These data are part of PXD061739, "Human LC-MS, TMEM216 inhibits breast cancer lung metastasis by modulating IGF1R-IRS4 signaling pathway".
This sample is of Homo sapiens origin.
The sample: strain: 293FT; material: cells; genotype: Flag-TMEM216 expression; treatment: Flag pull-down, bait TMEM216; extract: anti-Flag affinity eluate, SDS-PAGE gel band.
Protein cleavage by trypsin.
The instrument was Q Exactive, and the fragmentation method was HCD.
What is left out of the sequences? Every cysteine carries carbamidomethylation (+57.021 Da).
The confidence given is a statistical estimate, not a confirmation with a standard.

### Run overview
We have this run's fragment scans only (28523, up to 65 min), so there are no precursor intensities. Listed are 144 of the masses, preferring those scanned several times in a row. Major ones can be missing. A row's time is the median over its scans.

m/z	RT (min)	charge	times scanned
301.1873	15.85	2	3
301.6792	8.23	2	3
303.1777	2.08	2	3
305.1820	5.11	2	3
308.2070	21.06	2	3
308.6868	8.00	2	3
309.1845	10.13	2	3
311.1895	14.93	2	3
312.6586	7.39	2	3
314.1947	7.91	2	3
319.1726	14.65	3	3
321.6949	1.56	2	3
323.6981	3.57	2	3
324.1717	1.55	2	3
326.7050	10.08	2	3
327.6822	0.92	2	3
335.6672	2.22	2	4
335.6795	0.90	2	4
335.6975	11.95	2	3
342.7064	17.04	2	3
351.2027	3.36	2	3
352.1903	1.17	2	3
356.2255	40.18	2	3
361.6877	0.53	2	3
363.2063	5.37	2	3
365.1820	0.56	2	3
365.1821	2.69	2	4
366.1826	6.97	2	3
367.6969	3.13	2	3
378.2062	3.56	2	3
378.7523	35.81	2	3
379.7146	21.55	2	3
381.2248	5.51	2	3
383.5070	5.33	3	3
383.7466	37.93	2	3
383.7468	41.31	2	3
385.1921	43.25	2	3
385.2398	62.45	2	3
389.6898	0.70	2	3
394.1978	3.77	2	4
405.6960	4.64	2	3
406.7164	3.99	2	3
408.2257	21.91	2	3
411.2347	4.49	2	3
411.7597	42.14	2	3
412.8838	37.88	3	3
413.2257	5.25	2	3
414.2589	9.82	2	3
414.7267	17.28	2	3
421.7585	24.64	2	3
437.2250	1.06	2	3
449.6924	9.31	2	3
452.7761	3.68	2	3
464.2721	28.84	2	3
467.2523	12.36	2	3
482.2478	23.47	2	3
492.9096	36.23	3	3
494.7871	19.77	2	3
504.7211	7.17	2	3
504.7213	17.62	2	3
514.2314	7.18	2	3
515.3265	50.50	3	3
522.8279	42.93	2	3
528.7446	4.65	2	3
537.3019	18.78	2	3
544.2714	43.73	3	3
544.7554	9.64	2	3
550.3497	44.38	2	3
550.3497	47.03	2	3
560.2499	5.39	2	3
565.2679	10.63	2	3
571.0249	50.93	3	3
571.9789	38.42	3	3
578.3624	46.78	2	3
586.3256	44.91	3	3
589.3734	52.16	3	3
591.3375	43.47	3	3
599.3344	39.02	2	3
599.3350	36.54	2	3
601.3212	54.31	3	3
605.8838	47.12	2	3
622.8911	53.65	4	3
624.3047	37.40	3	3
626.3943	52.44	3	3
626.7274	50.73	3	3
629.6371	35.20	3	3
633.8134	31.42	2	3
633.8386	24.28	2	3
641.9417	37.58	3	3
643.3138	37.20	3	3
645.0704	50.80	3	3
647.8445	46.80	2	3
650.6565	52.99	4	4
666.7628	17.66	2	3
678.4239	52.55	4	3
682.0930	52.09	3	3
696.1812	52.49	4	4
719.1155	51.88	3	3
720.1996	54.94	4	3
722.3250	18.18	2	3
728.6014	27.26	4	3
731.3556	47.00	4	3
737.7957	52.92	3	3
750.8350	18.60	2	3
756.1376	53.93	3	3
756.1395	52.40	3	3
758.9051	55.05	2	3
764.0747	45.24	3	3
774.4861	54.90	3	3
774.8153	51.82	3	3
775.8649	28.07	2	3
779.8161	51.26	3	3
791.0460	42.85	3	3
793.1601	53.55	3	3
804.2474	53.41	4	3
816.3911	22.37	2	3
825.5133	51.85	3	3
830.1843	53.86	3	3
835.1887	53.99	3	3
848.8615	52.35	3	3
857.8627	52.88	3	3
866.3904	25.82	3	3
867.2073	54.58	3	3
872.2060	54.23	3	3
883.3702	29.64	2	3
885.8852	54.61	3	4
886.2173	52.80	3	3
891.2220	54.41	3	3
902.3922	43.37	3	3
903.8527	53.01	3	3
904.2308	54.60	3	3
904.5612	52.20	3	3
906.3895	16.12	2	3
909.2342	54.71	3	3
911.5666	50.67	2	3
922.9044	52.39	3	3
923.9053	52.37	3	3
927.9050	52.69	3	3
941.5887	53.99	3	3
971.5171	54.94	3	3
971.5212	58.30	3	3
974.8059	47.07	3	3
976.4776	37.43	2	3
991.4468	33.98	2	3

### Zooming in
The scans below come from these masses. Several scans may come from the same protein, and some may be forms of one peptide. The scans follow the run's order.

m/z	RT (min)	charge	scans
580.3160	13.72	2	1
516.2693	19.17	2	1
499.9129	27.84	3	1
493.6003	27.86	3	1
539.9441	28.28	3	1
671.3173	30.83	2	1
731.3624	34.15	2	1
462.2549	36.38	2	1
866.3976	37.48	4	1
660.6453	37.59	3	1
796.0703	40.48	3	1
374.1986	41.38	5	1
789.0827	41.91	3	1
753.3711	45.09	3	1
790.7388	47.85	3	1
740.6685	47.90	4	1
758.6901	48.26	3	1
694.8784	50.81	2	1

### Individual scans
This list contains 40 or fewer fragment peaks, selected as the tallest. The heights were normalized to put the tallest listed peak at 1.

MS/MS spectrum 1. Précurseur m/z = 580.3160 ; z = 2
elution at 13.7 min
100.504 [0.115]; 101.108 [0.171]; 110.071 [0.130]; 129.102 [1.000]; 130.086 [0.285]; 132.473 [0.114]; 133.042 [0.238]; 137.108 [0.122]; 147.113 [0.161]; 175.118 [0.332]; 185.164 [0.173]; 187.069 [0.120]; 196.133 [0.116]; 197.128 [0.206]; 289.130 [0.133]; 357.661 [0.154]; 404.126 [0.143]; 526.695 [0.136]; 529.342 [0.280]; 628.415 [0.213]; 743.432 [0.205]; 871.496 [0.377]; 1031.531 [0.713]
Peak labels:
y1 175.118
y5 529.342
y6 628.415
y7 743.432
y8 871.496
y9 1031.531
b2 289.130
a1 101.108
imm(C(cam)) 133.042
Proposed sequence: KCQDVIVAAR 0.99
From: Centromere/kinetochore protein zw10 homolog (ZW10, O43264)

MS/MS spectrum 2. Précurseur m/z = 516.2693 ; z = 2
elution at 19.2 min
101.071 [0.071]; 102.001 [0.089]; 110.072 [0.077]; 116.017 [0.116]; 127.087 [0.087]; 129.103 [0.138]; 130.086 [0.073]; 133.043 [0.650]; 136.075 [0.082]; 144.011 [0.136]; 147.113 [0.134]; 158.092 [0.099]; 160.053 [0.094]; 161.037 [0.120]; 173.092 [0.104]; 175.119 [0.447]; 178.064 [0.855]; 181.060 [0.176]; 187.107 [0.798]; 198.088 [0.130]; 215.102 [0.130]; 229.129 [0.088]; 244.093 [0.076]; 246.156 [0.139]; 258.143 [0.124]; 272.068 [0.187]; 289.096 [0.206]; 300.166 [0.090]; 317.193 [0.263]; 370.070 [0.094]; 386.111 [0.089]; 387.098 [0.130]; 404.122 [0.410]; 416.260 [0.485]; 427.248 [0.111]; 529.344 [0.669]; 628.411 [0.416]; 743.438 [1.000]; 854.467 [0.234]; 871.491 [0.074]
Compared with scan 1, the neutral mass is about 128.09 Da lighter. Recurring here: that scan's y1, y5, y6, y7 and y8.
Peak labels:
y1 175.119
y2 246.156
y3 317.193
y4 416.260
y5 529.344
y6 628.411
y7 743.438
y8 871.491
b2 289.096
b3 404.122
y1-NH3 158.092
y2-NH3 229.129
y3-NH3 300.166
y8-NH3 854.467
y8-H2O²⁺ 427.248
b2-NH3 272.068
b3-H2O 386.111
b3-NH3 387.098
a1 133.043
int(DV-CO) 187.107
int(DV) 215.102
int(QD) 244.093
imm(Q) 101.071
Proposed sequence: CQDVIVAAR 0.99
From: Centromere/kinetochore protein zw10 homolog (ZW10, O43264)

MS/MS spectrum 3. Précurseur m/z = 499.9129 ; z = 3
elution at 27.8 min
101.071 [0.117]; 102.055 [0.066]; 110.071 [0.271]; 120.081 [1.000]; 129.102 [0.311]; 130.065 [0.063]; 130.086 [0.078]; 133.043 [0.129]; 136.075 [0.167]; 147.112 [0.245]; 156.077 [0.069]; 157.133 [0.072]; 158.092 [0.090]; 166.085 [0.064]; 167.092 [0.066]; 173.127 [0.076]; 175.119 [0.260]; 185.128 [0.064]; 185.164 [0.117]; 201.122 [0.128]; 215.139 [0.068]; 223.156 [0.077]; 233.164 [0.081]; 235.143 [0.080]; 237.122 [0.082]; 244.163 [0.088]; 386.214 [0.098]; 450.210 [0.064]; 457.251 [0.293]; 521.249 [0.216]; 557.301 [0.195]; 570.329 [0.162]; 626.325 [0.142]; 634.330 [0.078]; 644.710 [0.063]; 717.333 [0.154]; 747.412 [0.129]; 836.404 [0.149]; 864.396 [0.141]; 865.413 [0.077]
Peak labels:
y1 175.119
y3 450.210
y4 521.249
y5 634.330
b5 557.301
b6 717.333
b7 864.396
y1-NH3 158.092
y3-CH4SO 386.214
y4-CH4SO 457.251
y5-CH4SO 570.329
a7 836.404
imm(Q) 101.071
imm(E) 102.055
imm(F) 120.081
imm(C(cam)) 133.043
Proposed sequence: RLGTECFLAQM(+15.99)R 0.99
From: Centromere/kinetochore protein zw10 homolog (ZW10, O43264)

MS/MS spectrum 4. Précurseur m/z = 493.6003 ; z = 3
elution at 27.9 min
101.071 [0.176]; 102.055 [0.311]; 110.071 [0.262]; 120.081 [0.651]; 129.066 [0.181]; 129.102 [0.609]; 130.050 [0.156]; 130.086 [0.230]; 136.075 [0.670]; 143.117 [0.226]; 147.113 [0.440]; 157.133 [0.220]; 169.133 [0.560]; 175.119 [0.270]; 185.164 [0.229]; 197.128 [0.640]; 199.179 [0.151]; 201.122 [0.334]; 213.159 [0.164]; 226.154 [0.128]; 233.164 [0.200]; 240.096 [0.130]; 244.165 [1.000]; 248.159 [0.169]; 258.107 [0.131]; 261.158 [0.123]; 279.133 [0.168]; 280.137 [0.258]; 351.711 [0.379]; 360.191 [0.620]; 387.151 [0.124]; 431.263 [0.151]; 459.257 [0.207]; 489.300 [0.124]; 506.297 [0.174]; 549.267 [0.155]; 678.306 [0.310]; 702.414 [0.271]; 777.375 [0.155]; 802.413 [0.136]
Peak labels:
y1 147.113
y2 244.165
y4 506.297
y6 702.414
y6²⁺ 351.711
b4 549.267
b5 678.306
b6 777.375
y1-H2O 129.102
y1-NH3 130.086
y2-H2O 226.154
int(PVY) 360.191
int(QEE) 387.151
int(VPVY) 459.257
imm(Q) 101.071
imm(E) 102.055
imm(Y) 136.075
Proposed sequence: KYQEEVPVYVPK 0.99
From: Centromere/kinetochore protein zw10 homolog (ZW10, O43264)

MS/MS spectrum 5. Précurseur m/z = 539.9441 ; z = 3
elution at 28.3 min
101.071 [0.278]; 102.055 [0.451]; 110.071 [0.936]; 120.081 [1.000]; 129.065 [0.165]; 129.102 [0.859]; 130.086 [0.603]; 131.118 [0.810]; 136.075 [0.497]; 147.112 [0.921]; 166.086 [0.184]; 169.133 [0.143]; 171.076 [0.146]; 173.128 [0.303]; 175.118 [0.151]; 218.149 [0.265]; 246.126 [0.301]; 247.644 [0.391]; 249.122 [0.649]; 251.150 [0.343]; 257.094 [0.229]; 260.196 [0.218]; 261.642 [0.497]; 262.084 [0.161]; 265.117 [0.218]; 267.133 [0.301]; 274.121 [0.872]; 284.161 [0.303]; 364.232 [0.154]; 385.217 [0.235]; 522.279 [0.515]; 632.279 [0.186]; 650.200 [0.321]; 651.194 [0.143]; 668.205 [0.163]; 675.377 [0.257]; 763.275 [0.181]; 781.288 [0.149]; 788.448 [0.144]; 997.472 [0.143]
Peak labels:
y1 147.112
y2 260.196
y9 997.472
b3 385.217
b4 522.279
b4²⁺ 261.642
y1-H2O 129.102
y1-NH3 130.086
imm(E) 102.055
imm(H) 110.071
imm(F) 120.081
Proposed sequence: RDLHVSTGEFTDLK 0.90
From: Centromere/kinetochore protein zw10 homolog (ZW10, O43264)

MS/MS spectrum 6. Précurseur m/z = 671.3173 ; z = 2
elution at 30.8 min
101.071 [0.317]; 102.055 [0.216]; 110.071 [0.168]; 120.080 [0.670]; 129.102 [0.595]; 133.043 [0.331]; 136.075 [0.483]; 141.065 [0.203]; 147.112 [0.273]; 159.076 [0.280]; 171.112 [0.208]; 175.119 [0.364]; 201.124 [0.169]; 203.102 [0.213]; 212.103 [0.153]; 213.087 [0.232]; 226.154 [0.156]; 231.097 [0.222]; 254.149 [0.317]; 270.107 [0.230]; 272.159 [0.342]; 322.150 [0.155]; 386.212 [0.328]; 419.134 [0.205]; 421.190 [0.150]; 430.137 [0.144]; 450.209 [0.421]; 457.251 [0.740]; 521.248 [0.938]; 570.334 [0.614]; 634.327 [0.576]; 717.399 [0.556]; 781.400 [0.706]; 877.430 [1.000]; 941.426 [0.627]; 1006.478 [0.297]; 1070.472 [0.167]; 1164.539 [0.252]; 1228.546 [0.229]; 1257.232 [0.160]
Compared with scan 3, the neutral mass is about 156.10 Da lighter. Shared peaks include that scan's y1, y3, y4 and y5.
Peak labels:
y1 175.119
y2 322.150
y3 450.209
y4 521.248
y5 634.327
y6 781.400
y7 941.426
y8 1070.472
y10 1228.546
b2 171.112
b3 272.159
y3-CH4SO 386.212
y4-CH4SO 457.251
y5-CH4SO 570.334
y6-CH4SO 717.399
y7-CH4SO 877.430
y8-CH4SO 1006.478
y10-CH4SO 1164.539
b3-H2O 254.149
int(CFL) 421.190
imm(Q) 101.071
imm(E) 102.055
imm(F) 120.080
imm(C(cam)) 133.043
Proposed sequence: LGTECFLAQM(+15.99)R 0.99
From: Centromere/kinetochore protein zw10 homolog (ZW10, O43264)

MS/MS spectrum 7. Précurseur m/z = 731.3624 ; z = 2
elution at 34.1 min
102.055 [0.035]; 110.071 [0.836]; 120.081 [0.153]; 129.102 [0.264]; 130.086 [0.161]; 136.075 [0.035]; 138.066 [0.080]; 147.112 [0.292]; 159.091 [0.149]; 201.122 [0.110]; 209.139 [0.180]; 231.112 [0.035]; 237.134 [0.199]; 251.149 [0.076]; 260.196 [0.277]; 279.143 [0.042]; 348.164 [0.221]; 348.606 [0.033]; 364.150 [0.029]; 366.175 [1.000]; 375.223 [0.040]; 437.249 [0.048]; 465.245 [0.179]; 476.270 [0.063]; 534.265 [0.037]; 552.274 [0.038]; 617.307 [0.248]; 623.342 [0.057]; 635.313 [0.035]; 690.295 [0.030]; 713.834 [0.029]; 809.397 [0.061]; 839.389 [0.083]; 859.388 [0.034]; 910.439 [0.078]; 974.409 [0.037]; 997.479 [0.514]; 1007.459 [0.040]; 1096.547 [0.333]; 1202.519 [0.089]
Compared with scan 5, the neutral mass is about 156.10 Da lighter. Recurring here: scan 5's y1, y2 and y9. Shifted by that mass: scan 5's b4 to 366.175 (b3 here).
Peak labels:
y1 147.112
y2 260.196
y3 375.223
y4 476.270
y5 623.342
y7 809.397
y8 910.439
y9 997.479
y10 1096.547
y11²⁺ 617.307
b3 366.175
b4 465.245
b5 552.274
b8 839.389
b11 1202.519
y1-H2O 129.102
y1-NH3 130.086
b3-H2O 348.164
b5-H2O 534.265
b6-H2O 635.313
a2 201.122
a4 437.249
int(HV-CO) 209.139
int(HV) 237.134
int(LH) 251.149
int(FTD) 364.150
imm(E) 102.055
imm(H) 110.071
imm(F) 120.081
Proposed sequence: DLHVSTGEFTDLK 0.99
From: Centromere/kinetochore protein zw10 homolog (ZW10, O43264)

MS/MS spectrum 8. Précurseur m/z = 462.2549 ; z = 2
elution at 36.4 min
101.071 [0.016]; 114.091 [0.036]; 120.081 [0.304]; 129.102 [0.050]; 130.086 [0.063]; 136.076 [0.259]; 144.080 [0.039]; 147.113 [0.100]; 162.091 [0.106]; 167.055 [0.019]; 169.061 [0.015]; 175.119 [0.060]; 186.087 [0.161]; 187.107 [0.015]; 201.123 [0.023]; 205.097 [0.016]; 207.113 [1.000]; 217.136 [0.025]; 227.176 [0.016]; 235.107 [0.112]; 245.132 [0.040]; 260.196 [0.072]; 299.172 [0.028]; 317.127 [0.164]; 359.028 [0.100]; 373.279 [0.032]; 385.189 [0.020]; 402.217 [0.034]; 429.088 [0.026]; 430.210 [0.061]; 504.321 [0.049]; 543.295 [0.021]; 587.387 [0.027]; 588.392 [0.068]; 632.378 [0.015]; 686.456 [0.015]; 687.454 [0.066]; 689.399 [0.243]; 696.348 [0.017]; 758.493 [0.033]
Peak labels:
y1 147.113
y2 260.196
y3 373.279
y4 504.321
y5 632.378
y6 689.399
b2 235.107
y1-H2O 129.102
y1-NH3 130.086
a2 207.113
int(GQ) 186.087
int(FG) 205.097
int(ML-CO) 217.136
int(LL) 227.176
int(ML) 245.132
int(GQM) 317.127
int(GQML) 430.210
imm(Q) 101.071
imm(F) 120.081
Proposed sequence: SFGQMLLK 0.99
From: Centromere/kinetochore protein zw10 homolog (ZW10, O43264)

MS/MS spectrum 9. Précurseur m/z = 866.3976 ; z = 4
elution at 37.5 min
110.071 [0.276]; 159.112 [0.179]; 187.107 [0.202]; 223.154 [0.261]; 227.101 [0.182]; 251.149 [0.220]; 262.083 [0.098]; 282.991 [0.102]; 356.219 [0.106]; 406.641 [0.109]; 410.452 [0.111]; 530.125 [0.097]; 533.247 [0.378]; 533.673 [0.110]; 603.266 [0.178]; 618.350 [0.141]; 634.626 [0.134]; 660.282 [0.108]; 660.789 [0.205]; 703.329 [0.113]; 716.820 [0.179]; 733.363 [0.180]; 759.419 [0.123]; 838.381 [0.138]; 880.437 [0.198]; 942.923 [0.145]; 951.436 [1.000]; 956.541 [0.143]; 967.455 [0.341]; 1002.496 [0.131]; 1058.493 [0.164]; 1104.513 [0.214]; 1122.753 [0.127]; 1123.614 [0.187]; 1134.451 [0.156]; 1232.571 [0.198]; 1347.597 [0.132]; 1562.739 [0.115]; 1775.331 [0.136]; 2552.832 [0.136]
Peak labels:
y4 533.247
y6 733.363
y7 880.437
y8 967.455
y9 1104.513
y10 1232.571
y11 1347.597
y14²⁺ 838.381
y16³⁺ 634.626
b2 187.107
b9 1058.493
b10²⁺ 603.266
b11²⁺ 660.282
b12²⁺ 716.820
b16²⁺ 951.436
b16-NH3²⁺ 942.923
a2 159.112
int(EP) 227.101
int(M(+15.99)N) 262.083
imm(H) 110.071
Proposed sequence: VSNTQYHEVM(+15.99)NLEPENTLDQHSFSLPTCR 0.99
From: Centromere/kinetochore protein zw10 homolog (ZW10, O43264)

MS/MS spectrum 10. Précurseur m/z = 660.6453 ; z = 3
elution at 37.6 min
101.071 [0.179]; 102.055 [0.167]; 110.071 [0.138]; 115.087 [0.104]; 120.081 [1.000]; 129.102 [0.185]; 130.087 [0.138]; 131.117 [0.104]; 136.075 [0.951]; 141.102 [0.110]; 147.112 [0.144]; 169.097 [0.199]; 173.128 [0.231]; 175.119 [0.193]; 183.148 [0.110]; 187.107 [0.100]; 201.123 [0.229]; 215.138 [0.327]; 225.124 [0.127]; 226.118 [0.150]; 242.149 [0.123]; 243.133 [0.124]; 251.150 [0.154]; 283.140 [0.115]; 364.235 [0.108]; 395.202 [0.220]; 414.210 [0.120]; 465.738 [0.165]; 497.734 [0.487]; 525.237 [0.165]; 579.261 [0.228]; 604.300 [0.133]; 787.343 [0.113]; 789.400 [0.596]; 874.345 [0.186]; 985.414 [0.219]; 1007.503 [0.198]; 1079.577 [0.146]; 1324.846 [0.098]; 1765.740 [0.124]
Peak labels:
y1 147.112
y5 579.261
y7 789.400
y7²⁺ 395.202
y9 1007.503
b2 201.123
y1-H2O 129.102
y1-NH3 130.087
a2 173.128
int(GPQ) 283.140
imm(Q) 101.071
imm(E) 102.055
imm(F) 120.081
Proposed sequence: TVM(+15.99)DEGPQVFAPLSEESK 0.90
From: Centromere/kinetochore protein zw10 homolog (ZW10, O43264)

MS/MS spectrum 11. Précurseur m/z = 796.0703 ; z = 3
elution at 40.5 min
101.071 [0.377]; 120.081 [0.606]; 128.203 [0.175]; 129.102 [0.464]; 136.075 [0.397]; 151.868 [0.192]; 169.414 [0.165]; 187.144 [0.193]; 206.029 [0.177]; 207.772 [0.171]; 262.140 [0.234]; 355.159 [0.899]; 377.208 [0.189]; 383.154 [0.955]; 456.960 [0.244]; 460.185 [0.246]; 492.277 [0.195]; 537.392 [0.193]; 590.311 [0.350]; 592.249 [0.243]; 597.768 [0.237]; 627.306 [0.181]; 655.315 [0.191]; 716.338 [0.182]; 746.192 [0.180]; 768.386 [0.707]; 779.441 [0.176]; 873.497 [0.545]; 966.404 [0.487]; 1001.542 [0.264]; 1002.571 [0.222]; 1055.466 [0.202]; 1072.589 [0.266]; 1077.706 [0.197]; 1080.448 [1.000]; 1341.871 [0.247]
Peak labels:
y2 262.140
y5 590.311
y8 873.497
y9 1001.542
y10 1072.589
b5 655.315
b6 768.386
y1-H2O 129.102
y9-H2O²⁺ 492.277
a5 627.306
int(PSM(+15.99)Q) 460.185
imm(Q) 101.071
imm(F) 120.081
imm(Y) 136.075
Proposed sequence: KYSEFLPSM(+15.99)QSAQGLITQVDK 0.90
From: Centromere/kinetochore protein zw10 homolog (ZW10, O43264)

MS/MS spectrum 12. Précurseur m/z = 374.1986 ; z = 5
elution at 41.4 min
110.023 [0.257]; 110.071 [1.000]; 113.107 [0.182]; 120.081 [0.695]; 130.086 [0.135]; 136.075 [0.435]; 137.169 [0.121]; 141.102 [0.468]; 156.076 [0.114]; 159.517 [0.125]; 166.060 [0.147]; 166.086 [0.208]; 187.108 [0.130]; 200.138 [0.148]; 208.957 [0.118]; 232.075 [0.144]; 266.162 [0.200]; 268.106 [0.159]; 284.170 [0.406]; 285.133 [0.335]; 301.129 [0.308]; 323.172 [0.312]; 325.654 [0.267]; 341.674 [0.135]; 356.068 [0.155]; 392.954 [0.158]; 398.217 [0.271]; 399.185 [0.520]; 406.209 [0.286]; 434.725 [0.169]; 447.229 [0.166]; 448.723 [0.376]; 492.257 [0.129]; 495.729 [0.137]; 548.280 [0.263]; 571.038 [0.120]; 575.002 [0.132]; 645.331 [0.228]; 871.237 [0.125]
Peak labels:
y2 284.170
y3 447.229
y4 548.280
y5 645.331
y5²⁺ 323.172
y1-NH3 130.086
y2-H2O 266.162
a2 200.138
int(IFH) 398.217
imm(H) 110.071
imm(F) 120.081
imm(Y) 136.075
Proposed sequence: NIFHLFHDVVPTYHK 0.90
From: Centromere/kinetochore protein zw10 homolog (ZW10, O43264)

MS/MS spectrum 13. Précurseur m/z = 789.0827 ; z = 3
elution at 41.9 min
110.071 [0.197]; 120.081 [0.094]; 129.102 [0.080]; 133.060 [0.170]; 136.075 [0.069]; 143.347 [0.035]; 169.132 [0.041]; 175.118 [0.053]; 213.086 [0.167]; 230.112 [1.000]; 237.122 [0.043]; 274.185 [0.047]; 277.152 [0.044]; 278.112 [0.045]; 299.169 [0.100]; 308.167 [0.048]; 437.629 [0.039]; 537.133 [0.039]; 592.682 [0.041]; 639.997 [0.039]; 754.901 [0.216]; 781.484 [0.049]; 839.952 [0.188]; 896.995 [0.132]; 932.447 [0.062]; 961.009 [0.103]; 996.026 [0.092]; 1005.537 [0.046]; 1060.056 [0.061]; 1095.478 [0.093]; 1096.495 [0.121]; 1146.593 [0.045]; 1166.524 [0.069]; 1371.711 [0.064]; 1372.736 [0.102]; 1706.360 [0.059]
Peak labels:
y1 133.060
y2 230.112
b2 277.152
b13²⁺ 754.901
b15²⁺ 839.952
b17²⁺ 961.009
y2-NH3 213.086
b18-NH3²⁺ 996.026
b19-NH3²⁺ 1060.056
int(HAV) 308.167
imm(H) 110.071
imm(Y) 136.075
Proposed sequence: YILRPLASCPSLHAVIESQPN 0.90
From: Centromere/kinetochore protein zw10 homolog (ZW10, O43264)

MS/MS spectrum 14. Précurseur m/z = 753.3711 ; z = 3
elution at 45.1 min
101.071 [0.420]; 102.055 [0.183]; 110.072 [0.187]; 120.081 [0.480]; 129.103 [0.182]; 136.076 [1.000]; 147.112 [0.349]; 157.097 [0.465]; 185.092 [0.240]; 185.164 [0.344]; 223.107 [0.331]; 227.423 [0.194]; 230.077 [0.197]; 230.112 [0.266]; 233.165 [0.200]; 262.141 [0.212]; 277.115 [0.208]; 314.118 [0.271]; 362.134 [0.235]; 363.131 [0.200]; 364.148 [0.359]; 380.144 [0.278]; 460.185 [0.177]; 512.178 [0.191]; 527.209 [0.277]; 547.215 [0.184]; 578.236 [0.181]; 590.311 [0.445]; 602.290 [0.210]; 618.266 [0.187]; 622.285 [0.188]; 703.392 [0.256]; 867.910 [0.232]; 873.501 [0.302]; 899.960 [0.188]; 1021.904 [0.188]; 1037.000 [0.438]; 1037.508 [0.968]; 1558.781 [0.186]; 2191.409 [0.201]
Compared with scan 11, the neutral mass is about 128.10 Da lighter. Recurring here: scan 11's y2, y5 and y8. Shifted by that mass: that scan's b5 to 527.209 (b4 here).
Peak labels:
y1 147.112
y2 262.141
y5 590.311
y6 703.392
y8 873.501
b3 380.144
b4 527.209
y1-H2O 129.103
b3-H2O 362.134
b5-H2O 622.285
a2 223.107
int(SM(+15.99)Q) 363.131
int(SEF) 364.148
int(PSM(+15.99)Q) 460.185
int(PSM(+15.99)QS) 547.215
imm(Q) 101.071
imm(E) 102.055
imm(F) 120.081
imm(Y) 136.076
Proposed sequence: YSEFLPSM(+15.99)QSAQGLITQVDK 0.90
From: Centromere/kinetochore protein zw10 homolog (ZW10, O43264)

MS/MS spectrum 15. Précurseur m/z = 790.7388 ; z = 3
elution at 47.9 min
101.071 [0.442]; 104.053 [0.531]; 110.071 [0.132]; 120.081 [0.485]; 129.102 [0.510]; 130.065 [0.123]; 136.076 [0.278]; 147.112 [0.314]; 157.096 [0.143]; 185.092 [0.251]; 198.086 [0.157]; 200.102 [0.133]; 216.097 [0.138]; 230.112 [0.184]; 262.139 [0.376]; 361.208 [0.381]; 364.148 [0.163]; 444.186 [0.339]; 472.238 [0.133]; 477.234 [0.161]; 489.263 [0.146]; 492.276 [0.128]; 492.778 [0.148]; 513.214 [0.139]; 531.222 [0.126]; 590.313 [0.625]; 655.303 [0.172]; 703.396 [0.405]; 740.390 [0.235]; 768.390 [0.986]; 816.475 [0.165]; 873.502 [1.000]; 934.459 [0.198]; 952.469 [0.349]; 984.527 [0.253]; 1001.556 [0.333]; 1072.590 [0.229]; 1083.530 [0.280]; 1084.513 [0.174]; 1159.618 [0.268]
Against scan 11, the neutral mass is about 15.99 Da lighter. Recurring here: that scan's b5, b6, y2, y5, y8, y9 and y10.
Peak labels:
y1 147.112
y2 262.139
y3 361.208
y4 489.263
y5 590.313
y6 703.396
y7 816.475
y8 873.502
y9 1001.556
y10 1072.590
y11 1159.618
b5 655.303
b6 768.390
b8 952.469
b9 1083.530
y1-H2O 129.102
y4-NH3 472.238
y9-NH3 984.527
y9-H2O²⁺ 492.276
y9-NH3²⁺ 492.778
b8-H2O 934.459
a6 740.390
int(PS-CO) 157.096
int(PS) 185.092
int(QS-H2O) 198.086
int(AQ) 200.102
int(QS) 216.097
int(TQ) 230.112
int(SEF) 364.148
int(PSMQ) 444.186
int(SEFL) 477.234
int(PSMQS) 531.222
imm(Q) 101.071
imm(M) 104.053
imm(F) 120.081
imm(Y) 136.076
Proposed sequence: KYSEFLPSMQSAQGLITQVDK 0.99
From: Centromere/kinetochore protein zw10 homolog (ZW10, O43264)

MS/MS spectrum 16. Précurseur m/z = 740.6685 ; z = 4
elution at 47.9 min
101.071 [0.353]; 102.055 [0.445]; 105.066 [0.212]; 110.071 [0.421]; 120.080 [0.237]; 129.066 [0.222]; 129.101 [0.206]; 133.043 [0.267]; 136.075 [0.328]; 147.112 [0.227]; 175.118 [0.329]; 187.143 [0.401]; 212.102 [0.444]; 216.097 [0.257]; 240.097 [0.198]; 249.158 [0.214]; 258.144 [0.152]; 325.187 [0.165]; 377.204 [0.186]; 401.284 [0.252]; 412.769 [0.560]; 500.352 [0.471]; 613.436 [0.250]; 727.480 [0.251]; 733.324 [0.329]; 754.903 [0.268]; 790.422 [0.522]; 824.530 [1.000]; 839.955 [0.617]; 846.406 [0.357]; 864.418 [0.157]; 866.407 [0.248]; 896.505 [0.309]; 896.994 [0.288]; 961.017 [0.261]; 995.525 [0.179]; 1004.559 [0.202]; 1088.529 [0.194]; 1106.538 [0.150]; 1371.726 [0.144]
Relative to scan 13, this peptide measures about 594.42 Da heavier. Recurring here: that scan's b13²⁺, b15²⁺ and b17²⁺. Moved by the same mass: scan 13's y1 to 727.480 (y6 here), y2 to 824.530 (y7 here).
Peak labels:
y1 175.118
y3 401.284
y4 500.352
y5 613.436
y6 727.480
y7 824.530
y7²⁺ 412.769
b12 1371.726
b13²⁺ 754.903
b14²⁺ 790.422
b15²⁺ 839.955
b16²⁺ 896.505
b17²⁺ 961.017
b18-H2O²⁺ 995.525
a2 249.158
int(PN) 212.102
int(SQ) 216.097
int(PNI) 325.187
imm(Q) 101.071
imm(E) 102.055
imm(H) 110.071
imm(C(cam)) 133.043
imm(Y) 136.075
Proposed sequence: YILRPLASCPSLHAVIESQPNIVIIR 0.90
From: Centromere/kinetochore protein zw10 homolog (ZW10, O43264)

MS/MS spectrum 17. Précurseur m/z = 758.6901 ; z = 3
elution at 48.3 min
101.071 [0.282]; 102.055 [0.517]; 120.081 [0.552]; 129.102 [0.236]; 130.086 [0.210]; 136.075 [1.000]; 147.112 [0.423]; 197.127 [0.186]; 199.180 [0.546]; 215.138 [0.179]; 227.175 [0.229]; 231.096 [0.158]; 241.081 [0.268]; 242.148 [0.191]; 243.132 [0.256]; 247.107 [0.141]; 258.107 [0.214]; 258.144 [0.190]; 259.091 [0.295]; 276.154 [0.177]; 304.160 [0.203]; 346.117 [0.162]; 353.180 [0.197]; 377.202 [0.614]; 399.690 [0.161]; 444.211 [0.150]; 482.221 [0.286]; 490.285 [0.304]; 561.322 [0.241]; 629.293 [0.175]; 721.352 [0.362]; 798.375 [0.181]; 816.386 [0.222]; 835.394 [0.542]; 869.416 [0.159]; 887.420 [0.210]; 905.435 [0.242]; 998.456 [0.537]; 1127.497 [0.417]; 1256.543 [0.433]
Peak labels:
y1 147.112
y2 276.154
y3 377.202
y4 490.285
y5 561.322
y6 721.352
y7 835.394
y8 998.456
y9 1127.497
y10 1256.543
b2 242.148
b8 905.435
y1-H2O 129.102
y1-NH3 130.086
y2-H2O 258.144
b3-NH3 353.180
b4-NH3 482.221
b5-NH3 629.293
b7-H2O 816.386
b8-H2O 887.420
a1 101.071
int(LT-H2O) 197.127
int(LT) 215.138
int(TE) 231.096
int(EE-H2O) 241.081
int(IE) 243.132
int(QE) 258.107
int(EE) 259.091
int(NCA) 346.117
imm(E) 102.055
imm(F) 120.081
imm(Y) 136.075
Proposed sequence: QLQEFSTAIEEYNCALTEK 0.99
From: Centromere/kinetochore protein zw10 homolog (ZW10, O43264)

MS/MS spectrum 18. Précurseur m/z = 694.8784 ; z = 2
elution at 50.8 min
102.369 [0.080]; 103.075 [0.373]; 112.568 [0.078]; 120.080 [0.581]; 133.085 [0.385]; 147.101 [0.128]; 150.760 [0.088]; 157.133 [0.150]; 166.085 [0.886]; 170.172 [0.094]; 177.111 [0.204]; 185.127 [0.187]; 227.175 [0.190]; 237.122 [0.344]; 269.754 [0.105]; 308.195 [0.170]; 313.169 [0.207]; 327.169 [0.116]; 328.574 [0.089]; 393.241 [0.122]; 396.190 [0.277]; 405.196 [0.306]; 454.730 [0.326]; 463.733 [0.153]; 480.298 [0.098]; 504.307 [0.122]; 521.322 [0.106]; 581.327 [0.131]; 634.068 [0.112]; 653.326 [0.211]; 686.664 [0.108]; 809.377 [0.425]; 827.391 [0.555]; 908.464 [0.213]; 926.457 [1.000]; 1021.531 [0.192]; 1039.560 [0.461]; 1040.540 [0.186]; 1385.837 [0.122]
Peak labels:
y1 166.085
y2 237.122
b6 653.326
b8 827.391
b9 926.457
b8-H2O 809.377
b10-H2O 1021.531
int(LA-CO) 157.133
int(LA) 185.127
int(LL) 227.175
int(PPI) 308.195
int(PPISSV) 581.327
imm(F) 120.080
Proposed sequence: TPM(+15.99)PPISSVLLAF 0.95
From: Centromere/kinetochore protein zw10 homolog (ZW10, O43264)

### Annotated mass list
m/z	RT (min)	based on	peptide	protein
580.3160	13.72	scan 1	KCQDVIVAAR	ZW10
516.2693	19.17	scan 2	CQDVIVAAR	ZW10
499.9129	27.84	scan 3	RLGTECFLAQM(+15.99)R	ZW10
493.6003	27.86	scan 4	KYQEEVPVYVPK	ZW10
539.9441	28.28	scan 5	RDLHVSTGEFTDLK	ZW10
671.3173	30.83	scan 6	LGTECFLAQM(+15.99)R	ZW10
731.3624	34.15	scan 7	DLHVSTGEFTDLK	ZW10
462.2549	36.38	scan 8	SFGQMLLK	ZW10
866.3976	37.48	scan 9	VSNTQYHEVM(+15.99)NLEPENTLDQHSFSLPTCR	ZW10
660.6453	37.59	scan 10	TVM(+15.99)DEGPQVFAPLSEESK	ZW10
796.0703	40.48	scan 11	KYSEFLPSM(+15.99)QSAQGLITQVDK	ZW10
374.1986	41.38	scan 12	NIFHLFHDVVPTYHK	ZW10
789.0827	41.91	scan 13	YILRPLASCPSLHAVIESQPN	ZW10
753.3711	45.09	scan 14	YSEFLPSM(+15.99)QSAQGLITQVDK	ZW10
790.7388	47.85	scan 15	KYSEFLPSMQSAQGLITQVDK	ZW10
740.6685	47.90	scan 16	YILRPLASCPSLHAVIESQPNIVIIR	ZW10
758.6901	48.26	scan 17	QLQEFSTAIEEYNCALTEK	ZW10
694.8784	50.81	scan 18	TPM(+15.99)PPISSVLLAF	ZW10

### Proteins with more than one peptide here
- Scans 1, 2, 3, 4, 5, 6, 7, 8, 9, 10, 11, 12, 13, 14, 15, 16, 17 and 18: 17 peptides of Centromere/kinetochore protein zw10 homolog (ZW10, O43264). These scans cover residues 45-65, 83-96, 111-129, 219-231, 243-276, 403-412, 450-478, 514-528, 583-594, 688-705 and 708-719 of its 779 residues.